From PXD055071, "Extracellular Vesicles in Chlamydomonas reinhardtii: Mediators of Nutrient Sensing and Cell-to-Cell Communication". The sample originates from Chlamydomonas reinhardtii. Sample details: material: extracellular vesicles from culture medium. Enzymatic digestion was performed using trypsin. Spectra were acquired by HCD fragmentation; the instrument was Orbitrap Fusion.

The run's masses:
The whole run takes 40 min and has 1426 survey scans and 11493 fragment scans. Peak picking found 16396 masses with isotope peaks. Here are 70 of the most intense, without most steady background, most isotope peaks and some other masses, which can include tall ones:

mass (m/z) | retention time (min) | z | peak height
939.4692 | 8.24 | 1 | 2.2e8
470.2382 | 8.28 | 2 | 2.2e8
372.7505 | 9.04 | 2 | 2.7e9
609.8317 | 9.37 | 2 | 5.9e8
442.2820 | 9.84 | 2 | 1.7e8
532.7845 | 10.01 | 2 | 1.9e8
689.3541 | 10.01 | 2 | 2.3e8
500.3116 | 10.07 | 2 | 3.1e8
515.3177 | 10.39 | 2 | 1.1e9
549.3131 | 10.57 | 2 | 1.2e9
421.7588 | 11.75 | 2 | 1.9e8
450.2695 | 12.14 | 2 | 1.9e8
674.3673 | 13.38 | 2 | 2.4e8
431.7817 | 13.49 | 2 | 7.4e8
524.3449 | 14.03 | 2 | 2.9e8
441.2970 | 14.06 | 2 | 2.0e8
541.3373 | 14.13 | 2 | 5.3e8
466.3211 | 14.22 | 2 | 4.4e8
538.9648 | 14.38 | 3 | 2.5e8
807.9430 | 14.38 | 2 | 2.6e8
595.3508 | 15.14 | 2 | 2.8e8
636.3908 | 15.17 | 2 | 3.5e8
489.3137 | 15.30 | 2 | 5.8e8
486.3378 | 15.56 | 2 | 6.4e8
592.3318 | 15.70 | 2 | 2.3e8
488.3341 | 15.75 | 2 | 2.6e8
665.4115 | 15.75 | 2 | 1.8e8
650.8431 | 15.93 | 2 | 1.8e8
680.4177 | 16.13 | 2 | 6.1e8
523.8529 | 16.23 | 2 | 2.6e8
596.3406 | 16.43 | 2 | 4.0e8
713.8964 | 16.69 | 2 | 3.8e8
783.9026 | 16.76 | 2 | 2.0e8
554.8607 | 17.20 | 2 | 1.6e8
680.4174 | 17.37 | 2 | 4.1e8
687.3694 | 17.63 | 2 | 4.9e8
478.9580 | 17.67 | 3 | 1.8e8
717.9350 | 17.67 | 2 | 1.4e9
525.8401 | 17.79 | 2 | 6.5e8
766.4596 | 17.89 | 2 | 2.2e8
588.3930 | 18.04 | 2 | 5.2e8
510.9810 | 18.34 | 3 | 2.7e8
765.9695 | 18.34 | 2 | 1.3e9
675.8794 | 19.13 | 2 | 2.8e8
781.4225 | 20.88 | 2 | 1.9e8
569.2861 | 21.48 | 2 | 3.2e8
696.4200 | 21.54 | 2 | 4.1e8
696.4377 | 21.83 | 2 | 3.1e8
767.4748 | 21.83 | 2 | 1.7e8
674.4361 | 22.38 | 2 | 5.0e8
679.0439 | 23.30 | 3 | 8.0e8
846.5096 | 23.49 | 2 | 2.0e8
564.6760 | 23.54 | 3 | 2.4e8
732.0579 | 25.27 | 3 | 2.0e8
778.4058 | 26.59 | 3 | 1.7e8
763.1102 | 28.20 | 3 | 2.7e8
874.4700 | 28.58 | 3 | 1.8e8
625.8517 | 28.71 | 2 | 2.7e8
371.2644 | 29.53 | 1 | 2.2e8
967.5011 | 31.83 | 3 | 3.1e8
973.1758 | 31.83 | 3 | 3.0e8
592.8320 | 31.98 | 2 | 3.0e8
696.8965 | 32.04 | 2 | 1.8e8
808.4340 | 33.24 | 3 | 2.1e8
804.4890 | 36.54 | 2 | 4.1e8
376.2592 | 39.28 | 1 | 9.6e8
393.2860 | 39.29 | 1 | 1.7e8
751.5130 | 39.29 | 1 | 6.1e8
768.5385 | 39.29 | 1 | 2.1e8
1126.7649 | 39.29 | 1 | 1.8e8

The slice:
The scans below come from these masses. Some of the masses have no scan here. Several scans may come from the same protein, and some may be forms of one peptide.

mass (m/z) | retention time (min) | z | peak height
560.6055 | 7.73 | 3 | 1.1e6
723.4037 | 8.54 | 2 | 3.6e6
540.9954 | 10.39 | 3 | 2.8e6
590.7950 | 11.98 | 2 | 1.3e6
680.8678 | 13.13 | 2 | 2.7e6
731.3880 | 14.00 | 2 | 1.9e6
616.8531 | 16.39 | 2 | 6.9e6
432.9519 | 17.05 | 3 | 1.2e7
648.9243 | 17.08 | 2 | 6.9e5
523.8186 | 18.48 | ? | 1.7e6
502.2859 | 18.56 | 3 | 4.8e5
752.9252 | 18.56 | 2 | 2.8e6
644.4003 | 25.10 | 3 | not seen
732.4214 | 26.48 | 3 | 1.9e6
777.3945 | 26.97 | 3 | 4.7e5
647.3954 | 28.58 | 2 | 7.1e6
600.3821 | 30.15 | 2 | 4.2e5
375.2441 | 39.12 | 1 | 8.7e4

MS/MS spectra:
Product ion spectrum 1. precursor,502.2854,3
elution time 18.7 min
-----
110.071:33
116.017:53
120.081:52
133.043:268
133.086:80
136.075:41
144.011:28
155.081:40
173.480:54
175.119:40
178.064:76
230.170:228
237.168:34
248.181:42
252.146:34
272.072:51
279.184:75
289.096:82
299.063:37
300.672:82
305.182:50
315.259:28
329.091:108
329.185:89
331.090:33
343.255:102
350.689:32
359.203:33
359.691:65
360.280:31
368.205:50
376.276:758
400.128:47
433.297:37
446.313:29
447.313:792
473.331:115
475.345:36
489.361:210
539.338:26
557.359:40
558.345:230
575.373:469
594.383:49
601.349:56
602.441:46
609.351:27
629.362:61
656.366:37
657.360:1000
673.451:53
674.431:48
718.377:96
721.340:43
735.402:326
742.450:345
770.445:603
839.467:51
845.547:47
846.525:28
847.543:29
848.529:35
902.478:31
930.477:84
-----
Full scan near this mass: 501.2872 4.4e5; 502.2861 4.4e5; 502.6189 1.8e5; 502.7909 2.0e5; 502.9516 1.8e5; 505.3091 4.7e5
Best match: (tmt)-LC(cam)PGLC(cam)QAK(tmt)
How sure: 95%
Fragment ions:
  376.276 y1
  447.313 y2
  575.373 y3
  735.402 y4
  368.205 y4^2
  343.255 b1
  657.360 b4
  770.445 b5
  930.477 b6
  557.359 y3-18
  558.345 y3-17
  718.377 y4-17
  359.691 y4-17^2
  315.259 a1
  629.362 a4
  742.450 a5
  902.478 a6
  155.081 int. PG
  289.096 int. C(cam)Q
  133.043 imm C(cam)
  230.170 tag ion

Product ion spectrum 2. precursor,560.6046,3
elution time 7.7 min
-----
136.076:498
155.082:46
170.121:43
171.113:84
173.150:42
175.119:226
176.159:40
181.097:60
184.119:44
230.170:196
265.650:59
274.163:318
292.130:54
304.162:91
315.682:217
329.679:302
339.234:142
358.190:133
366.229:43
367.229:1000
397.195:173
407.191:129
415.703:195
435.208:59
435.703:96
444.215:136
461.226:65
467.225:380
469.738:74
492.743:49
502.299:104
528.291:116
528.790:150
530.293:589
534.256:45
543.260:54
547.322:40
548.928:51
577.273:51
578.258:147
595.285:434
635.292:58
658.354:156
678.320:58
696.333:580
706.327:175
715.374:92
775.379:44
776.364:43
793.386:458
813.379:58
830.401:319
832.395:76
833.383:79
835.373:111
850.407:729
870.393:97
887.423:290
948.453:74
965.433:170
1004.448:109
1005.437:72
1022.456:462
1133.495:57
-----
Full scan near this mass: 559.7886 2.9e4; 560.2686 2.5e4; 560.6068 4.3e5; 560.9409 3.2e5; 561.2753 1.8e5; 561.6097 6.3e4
Best match: (tmt)-HYQGDGPTQYER
How sure: 99%
Fragment ions:
  175.119 y1
  304.162 y2
  467.225 y3
  595.285 y4
  696.333 y5
  793.386 y6
  397.195 y6^2
  850.407 y7
  965.433 y8
  1022.456 y9
  367.229 b1
  184.119 b1^2
  530.293 b2
  265.650 b2^2
  658.354 b3
  329.679 b3^2
  715.374 b4
  358.190 b4^2
  830.401 b5
  415.703 b5^2
  887.423 b6
  444.215 b6^2
  492.743 b7^2
  543.260 b8^2
  577.273 y4-18
  578.258 y4-17
  678.320 y5-18
  775.379 y6-18
  776.364 y6-17
  832.395 y7-18
  833.383 y7-17
  1004.448 y9-18
  1005.437 y9-17
  1133.495 y10-17
  813.379 b5-17
  407.191 b5-17^2
  870.393 b6-17
  435.208 b6-18^2
  435.703 b6-17^2
  534.256 b8-18^2
  339.234 a1
  502.299 a2
  155.082 int. GP
  292.130 int. YQ
  136.076 imm Y
  230.170 tag ion

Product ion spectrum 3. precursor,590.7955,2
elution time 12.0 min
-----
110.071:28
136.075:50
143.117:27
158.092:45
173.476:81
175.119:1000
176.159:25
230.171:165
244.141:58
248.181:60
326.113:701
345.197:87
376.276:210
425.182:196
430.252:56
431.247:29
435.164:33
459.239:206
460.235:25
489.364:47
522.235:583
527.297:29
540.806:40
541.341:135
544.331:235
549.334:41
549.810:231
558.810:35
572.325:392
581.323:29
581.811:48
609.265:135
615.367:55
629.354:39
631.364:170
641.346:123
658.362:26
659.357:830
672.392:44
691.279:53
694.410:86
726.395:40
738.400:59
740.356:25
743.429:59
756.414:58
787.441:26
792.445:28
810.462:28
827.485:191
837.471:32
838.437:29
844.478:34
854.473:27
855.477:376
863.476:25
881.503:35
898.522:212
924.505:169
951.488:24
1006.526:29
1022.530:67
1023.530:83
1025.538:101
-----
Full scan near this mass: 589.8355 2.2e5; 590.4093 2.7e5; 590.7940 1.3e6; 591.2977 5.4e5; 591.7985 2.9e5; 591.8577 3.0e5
Best match: (tmt)-DNLSPVC(triox)R
How sure: 90%
Fragment ions:
  175.119 y1
  326.113 y2
  425.182 y3
  522.235 y4
  609.265 y5
  345.197 b1
  459.239 b2
  572.325 b3
  659.357 b4
  756.414 b5
  855.477 b6
  158.092 y1-17
  641.346 b4-18
  738.400 b5-18
  837.471 b6-18
  431.247 a2
  544.331 a3
  631.364 a4
  827.485 a6
  230.171 tag ion

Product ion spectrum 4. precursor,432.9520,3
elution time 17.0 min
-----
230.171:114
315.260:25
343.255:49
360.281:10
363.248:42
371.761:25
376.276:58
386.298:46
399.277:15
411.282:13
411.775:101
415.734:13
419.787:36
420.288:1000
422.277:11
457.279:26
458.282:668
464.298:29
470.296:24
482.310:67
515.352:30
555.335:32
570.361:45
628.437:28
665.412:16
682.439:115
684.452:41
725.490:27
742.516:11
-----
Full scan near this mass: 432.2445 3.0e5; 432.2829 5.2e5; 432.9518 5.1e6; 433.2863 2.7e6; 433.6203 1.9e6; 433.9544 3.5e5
Best match: (tmt)-LDPPLRK(tmt)
How sure: 95%
Fragment ions:
  376.276 y1
  742.516 y4
  371.761 y4^2
  420.288 y5^2
  343.255 b1
  458.282 b2
  555.335 b3
  515.352 y2-17
  628.437 y3-17
  725.490 y4-17
  363.248 y4-17^2
  411.775 y5-17^2
  315.260 a1
  464.298 int. PPLR
  230.171 tag ion

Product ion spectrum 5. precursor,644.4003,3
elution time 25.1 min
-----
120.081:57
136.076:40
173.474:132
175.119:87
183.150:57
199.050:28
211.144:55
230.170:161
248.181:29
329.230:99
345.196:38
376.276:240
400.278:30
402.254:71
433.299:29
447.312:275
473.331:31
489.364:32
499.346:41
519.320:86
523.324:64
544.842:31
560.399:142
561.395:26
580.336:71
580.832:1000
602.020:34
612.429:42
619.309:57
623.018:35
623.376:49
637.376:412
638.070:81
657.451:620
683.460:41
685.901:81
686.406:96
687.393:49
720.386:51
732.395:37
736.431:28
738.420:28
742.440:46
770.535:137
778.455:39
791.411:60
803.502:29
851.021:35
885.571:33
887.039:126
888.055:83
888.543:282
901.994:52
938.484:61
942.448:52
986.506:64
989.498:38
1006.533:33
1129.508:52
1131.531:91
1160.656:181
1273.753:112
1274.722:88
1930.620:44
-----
Best match: (tmt)-K(tmt)SELEDLPIAK(tmt) picked at isotope +1
How sure: 99%
Fragment ions:
  376.276 y1
  447.312 y2
  560.399 y3
  657.451 y4
  329.230 y4^2
  770.535 y5
  885.571 y6
  803.502 b3
  402.254 b3^2
  523.324 b5^2
  1160.656 b6
  580.832 b6^2
  1273.753 b7
  637.376 b7^2
  685.901 b8^2
  742.440 b9^2
  638.070 precursor-18^3
  183.150 int. LP-28
  211.144 int. LP
  230.170 tag ion
  686.406 b8^2 isotope

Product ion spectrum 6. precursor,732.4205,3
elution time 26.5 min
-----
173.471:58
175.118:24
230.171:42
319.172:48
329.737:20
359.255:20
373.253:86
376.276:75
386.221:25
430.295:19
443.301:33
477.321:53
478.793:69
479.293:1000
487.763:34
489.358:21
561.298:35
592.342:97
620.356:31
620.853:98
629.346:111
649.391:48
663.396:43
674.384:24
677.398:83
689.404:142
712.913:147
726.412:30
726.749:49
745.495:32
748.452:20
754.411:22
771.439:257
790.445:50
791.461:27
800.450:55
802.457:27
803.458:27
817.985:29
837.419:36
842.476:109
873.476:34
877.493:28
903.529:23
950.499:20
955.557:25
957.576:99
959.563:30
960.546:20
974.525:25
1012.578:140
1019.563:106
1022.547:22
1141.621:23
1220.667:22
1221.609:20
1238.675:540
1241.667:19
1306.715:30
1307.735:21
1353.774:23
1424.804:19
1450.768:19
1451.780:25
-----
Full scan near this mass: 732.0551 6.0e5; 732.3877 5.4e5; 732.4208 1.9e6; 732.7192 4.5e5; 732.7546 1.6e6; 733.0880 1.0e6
Best match: (tmt)-K(tmt)ASPDPEGLAPLLEGSR
How sure: 99%
Fragment ions:
  175.118 y1
  319.172 y3
  561.298 y5
  674.384 y6
  771.439 y7
  386.221 y7^2
  842.476 y8
  955.557 y9
  1012.578 y10
  1141.621 y11
  1238.675 y12
  1450.768 y14
  329.737 b2^2
  745.495 b3
  373.253 b3^2
  957.576 b5
  479.293 b5^2
  592.342 b7^2
  620.853 b8^2
  1353.774 b9
  677.398 b9^2
  1424.804 b10
  712.913 b10^2
  817.985 b12^2
  754.411 y7-17
  1220.667 y12-18
  726.412 precursor-18^3
  726.749 precursor-17^3
  230.171 tag ion
  1451.780 y14 isotope

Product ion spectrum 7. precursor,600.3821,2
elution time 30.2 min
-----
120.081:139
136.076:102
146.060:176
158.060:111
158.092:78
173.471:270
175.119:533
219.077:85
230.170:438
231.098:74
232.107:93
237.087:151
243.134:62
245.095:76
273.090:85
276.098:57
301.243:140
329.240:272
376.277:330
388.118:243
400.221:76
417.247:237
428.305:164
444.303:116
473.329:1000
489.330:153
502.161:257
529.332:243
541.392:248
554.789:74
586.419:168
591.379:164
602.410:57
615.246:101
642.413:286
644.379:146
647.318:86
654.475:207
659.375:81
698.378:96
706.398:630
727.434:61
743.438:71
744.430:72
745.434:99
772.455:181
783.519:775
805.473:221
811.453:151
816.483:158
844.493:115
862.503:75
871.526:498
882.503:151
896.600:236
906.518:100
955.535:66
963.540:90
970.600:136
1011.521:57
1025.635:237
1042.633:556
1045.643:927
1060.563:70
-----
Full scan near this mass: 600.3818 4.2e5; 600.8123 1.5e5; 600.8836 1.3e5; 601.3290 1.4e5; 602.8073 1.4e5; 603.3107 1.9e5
Best match: (tmt)-VVLLELER
How sure: 95%
Fragment ions:
  175.119 y1
  417.247 y3
  659.375 y5
  772.455 y6
  871.526 y7
  329.240 b1
  428.305 b2
  541.392 b3
  654.475 b4
  783.519 b5
  896.600 b6
  1025.635 b7
  158.092 y1-17
  400.221 y3-17
  301.243 a1
  591.379 precursor-18^2
  230.170 tag ion

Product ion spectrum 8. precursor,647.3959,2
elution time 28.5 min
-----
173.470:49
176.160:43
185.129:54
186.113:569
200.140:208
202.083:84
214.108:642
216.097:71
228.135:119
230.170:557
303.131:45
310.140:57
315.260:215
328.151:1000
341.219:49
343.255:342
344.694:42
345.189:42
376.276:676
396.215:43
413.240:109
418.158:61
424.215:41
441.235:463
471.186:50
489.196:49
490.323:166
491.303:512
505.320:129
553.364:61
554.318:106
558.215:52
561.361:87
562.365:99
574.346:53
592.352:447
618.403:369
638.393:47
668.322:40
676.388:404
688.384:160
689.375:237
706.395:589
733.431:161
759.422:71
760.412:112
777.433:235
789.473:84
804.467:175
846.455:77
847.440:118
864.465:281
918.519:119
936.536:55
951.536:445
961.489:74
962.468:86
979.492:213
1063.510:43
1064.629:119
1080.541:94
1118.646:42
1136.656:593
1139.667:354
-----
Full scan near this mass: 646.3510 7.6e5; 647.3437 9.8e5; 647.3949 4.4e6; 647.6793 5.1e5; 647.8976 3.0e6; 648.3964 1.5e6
Best match: (tmt)-IFADLEK(tmt)
How sure: 99%
Fragment ions:
  376.276 y1
  505.320 y2
  618.403 y3
  733.431 y4
  804.467 y5
  951.536 y6
  343.255 b1
  490.323 b2
  561.361 b3
  676.388 b4
  789.473 b5
  918.519 b6
  315.260 a1
  638.393 precursor-18^2
  230.170 tag ion

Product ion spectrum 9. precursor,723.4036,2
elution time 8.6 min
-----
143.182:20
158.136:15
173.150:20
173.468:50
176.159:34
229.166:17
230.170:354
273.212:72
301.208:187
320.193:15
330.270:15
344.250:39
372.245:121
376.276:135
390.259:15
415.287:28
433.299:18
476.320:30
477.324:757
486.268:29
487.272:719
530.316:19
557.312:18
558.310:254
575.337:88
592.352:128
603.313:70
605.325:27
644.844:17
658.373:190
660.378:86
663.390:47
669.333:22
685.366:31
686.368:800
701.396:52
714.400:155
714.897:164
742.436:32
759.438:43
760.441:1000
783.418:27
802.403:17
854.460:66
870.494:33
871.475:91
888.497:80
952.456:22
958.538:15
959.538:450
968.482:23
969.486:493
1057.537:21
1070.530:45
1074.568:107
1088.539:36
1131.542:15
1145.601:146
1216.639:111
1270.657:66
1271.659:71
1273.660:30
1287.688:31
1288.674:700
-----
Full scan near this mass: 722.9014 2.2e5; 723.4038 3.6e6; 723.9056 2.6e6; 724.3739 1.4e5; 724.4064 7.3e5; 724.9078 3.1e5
Best match: (tmt)-AADAQPADTK(tmt)
How sure: 99%
Fragment ions:
  376.276 y1
  477.324 y2
  592.352 y3
  663.390 y4
  760.441 y5
  888.497 y6
  959.538 y7
  1074.568 y8
  1145.601 y9
  301.208 b1
  372.245 b2
  487.272 b3
  558.310 b4
  686.368 b5
  783.418 b6
  854.460 b7
  969.486 b8
  1070.530 b9
  742.436 y5-18
  870.494 y6-18
  871.475 y6-17
  1057.537 y8-17
  952.456 b8-17
  273.212 a1
  344.250 a2
  530.316 a4
  658.373 a5
  714.400 precursor-18^2
  714.897 precursor-17^2
  230.170 tag ion

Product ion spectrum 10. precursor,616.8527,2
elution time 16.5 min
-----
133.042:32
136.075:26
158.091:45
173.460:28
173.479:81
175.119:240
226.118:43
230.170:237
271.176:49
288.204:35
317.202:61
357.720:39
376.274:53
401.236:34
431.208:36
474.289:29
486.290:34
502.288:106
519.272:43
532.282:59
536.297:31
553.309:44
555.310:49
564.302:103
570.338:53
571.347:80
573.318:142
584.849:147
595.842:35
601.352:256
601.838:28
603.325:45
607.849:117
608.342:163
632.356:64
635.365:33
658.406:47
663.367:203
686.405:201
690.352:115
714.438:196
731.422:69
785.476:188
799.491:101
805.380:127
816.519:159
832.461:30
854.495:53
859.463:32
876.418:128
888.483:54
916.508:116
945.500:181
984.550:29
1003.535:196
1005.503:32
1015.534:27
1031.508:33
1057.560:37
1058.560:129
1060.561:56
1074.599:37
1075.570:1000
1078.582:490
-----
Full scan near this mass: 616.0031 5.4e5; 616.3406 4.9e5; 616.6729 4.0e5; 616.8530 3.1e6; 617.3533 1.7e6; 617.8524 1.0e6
Best match: (tmt)-SGQVIAC(cam)LR
How sure: 99%
Fragment ions:
  175.119 y1
  288.204 y2
  519.272 y4
  632.356 y5
  731.422 y6
  916.508 y8
  317.202 b1
  502.288 b3
  601.352 b4
  714.438 b5
  785.476 b6
  945.500 b7
  158.091 y1-17
  271.176 y2-17
  431.208 y3-17
  474.289 a3
  607.849 precursor-18^2
  608.342 precursor-17^2
  133.042 imm C(cam)
  230.170 tag ion

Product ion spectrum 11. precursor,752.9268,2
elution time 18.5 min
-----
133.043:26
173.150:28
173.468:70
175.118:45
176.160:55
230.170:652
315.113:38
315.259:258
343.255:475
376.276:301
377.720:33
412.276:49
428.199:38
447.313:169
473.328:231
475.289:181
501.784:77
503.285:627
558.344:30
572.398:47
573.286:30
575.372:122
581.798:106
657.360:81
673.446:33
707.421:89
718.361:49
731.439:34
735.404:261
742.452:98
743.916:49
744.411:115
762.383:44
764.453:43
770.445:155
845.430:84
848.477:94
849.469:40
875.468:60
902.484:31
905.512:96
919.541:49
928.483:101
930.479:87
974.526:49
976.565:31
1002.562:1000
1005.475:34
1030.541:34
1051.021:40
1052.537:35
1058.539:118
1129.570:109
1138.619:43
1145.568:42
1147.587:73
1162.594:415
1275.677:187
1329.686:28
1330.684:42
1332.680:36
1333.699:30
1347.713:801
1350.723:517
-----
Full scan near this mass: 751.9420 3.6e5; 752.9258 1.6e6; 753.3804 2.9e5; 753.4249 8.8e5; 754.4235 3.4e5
Same neutral mass as scan 1, in a different charge state and at about the same time. Shared peaks include scan 1's b1, b4, b5, b6, y1, y2, y3 and y4.
Best match: (tmt)-LC(cam)PGLC(cam)QAK(tmt)
How sure: 95%
Fragment ions:
  376.276 y1
  447.313 y2
  575.372 y3
  735.404 y4
  905.512 y6
  1002.562 y7
  501.784 y7^2
  1162.594 y8
  581.798 y8^2
  343.255 b1
  503.285 b2
  657.360 b4
  770.445 b5
  930.479 b6
  1058.539 b7
  1129.570 b8
  558.344 y3-17
  1145.568 y8-17
  573.286 y8-17^2
  315.259 a1
  475.289 a2
  742.452 a5
  902.484 a6
  1030.541 a7
  743.916 precursor-18^2
  744.411 precursor-17^2
  315.113 int. C(cam)PG
  428.199 int. C(cam)PGL
  133.043 imm C(cam)
  230.170 tag ion

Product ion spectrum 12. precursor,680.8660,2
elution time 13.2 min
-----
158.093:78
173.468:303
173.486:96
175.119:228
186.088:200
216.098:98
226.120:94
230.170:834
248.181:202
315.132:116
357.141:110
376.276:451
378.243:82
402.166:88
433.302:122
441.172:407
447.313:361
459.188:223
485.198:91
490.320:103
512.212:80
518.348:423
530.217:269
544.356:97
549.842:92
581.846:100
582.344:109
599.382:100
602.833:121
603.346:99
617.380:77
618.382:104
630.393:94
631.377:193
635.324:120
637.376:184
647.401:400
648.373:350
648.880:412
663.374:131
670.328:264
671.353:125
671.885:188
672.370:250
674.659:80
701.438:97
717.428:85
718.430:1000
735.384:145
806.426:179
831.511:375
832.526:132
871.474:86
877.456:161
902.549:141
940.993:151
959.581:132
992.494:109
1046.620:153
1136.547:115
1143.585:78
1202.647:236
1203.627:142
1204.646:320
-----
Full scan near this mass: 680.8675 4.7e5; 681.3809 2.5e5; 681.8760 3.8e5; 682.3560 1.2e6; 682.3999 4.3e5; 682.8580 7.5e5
Best match: (ac)-SGQSGAIAEAAK(tmt)
How sure: 99%
Fragment ions:
  376.276 y1
  447.313 y2
  518.348 y3
  647.401 y4
  718.430 y5
  831.511 y6
  902.549 y7
  959.581 y8
  1046.620 y9
  315.132 b3
  402.166 b4
  459.188 b5
  530.217 b6
  441.172 b5-18
  512.212 b6-18
  216.098 int. SGA
  230.170 tag ion

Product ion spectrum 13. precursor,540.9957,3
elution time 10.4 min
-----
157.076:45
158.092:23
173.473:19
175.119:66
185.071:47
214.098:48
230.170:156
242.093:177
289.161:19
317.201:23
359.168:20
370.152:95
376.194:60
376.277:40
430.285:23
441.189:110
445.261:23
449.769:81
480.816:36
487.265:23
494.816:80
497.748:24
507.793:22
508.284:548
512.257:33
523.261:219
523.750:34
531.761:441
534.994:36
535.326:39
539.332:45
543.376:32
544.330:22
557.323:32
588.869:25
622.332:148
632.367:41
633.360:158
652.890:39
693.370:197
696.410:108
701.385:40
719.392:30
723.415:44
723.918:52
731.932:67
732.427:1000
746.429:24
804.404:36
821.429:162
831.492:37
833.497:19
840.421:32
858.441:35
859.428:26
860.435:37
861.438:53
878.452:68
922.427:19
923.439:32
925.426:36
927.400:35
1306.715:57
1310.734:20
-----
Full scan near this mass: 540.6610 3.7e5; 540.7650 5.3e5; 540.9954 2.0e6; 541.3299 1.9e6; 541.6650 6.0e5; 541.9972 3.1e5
Best match: (tmt)-SQVSK(tmt)PC(cam)K(tmt)
How sure: 90%
Fragment ions:
  376.277 y1
  633.360 y3
  539.332 y5^2
  588.869 y6^2
  652.890 y7^2
  317.201 b1
  445.261 b2
  544.330 b3
  494.816 b5^2
  534.994 precursor-18^3
  535.326 precursor-17^3
  230.170 tag ion

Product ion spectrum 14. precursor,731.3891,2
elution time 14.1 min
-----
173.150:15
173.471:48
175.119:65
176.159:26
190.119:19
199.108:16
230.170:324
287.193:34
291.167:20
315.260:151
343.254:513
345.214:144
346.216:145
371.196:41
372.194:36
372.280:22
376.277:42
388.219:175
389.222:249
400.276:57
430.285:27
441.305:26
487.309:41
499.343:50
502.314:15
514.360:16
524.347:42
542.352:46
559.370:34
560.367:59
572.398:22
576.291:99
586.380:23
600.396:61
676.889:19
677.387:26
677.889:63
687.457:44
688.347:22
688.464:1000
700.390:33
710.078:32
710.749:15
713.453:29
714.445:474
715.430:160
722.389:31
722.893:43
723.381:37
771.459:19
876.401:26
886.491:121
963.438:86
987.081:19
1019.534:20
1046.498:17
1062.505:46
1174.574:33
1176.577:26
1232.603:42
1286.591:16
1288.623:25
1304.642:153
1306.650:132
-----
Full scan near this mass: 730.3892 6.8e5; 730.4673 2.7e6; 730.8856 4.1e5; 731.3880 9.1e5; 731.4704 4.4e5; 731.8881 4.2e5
Best match: (tmt)-GLVSGGADC(cam)QLR
How sure: 90%
Fragment ions:
  175.119 y1
  576.291 y4
  876.401 y8
  963.438 y9
  1062.505 y10
  287.193 b1
  400.276 b2
  499.343 b3
  586.380 b4
  771.459 b7
  886.491 b8
  1046.498 b9
  1174.574 b10
  372.280 a2
  722.389 precursor-18^2
  230.170 tag ion
  722.893 precursor-18^2 isotope

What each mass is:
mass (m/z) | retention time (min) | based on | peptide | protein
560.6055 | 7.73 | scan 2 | (tmt)-HYQGDGPTQYER | C2 domain-containing protein (A0A2K3DX09)
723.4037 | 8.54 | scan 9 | (tmt)-AADAQPADTK(tmt) | Golgi apparatus protein 1 (A0A2K3D2H8)
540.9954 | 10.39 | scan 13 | (tmt)-SQVSK(tmt)PC(cam)K(tmt) | Golgi apparatus protein 1 (A0A2K3D2H8)
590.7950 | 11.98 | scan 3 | (tmt)-DNLSPVC(triox)R | Golgi apparatus protein 1 (A0A2K3D2H8)
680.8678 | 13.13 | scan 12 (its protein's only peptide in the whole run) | (ac)-SGQSGAIAEAAK(tmt) | Profilin (A8JFA1) (rests on one peptide)
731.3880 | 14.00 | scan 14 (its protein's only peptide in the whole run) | (tmt)-GLVSGGADC(cam)QLR | CHLREDRAFT_128420 (rests on one peptide)
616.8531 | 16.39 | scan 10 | (tmt)-SGQVIAC(cam)LR | Golgi apparatus protein 1 (A0A2K3D2H8)
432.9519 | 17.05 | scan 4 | (tmt)-LDPPLRK(tmt) | Golgi apparatus protein 1 (A0A2K3D2H8)
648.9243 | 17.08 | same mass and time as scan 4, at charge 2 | (tmt)-LDPPLRK(tmt) | Golgi apparatus protein 1 (A0A2K3D2H8)
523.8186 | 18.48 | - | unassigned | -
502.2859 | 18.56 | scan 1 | (tmt)-LC(cam)PGLC(cam)QAK(tmt) | Golgi apparatus protein 1 (A0A2K3D2H8)
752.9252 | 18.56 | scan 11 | (tmt)-LC(cam)PGLC(cam)QAK(tmt) | Golgi apparatus protein 1 (A0A2K3D2H8)
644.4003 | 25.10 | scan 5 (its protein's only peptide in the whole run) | (tmt)-K(tmt)SELEDLPIAK(tmt) picked at isotope +1 | Uncharacterized protein (A0A2K3DH09) (rests on one peptide)
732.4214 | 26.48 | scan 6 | (tmt)-K(tmt)ASPDPEGLAPLLEGSR | Uncharacterized protein (A0A2K3CS97)
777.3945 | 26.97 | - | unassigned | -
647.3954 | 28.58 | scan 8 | (tmt)-IFADLEK(tmt) | Uncharacterized protein (A0A2K3CS97)
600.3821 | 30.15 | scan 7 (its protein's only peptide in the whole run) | (tmt)-VVLLELER | Flagellar associated protein (A0A2K3DDY5) (rests on one peptide)
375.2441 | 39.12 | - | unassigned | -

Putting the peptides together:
- Scans 1, 3, 4, 9, 10, 11 and 13: 6 peptides of Golgi apparatus protein 1 (CHLRE_12g512000v5, A0A2K3D2H8). These scans cover residues 188-197, 346-354, 358-365, 597-604, 695-703 and 863-869 of its 1094 residues.
- Scans 6 and 8: 2 peptides of Uncharacterized protein (CHLRE_16g695050v5, A0A2K3CS97). These scans cover residues 407-413 and 597-613 of its 734 residues.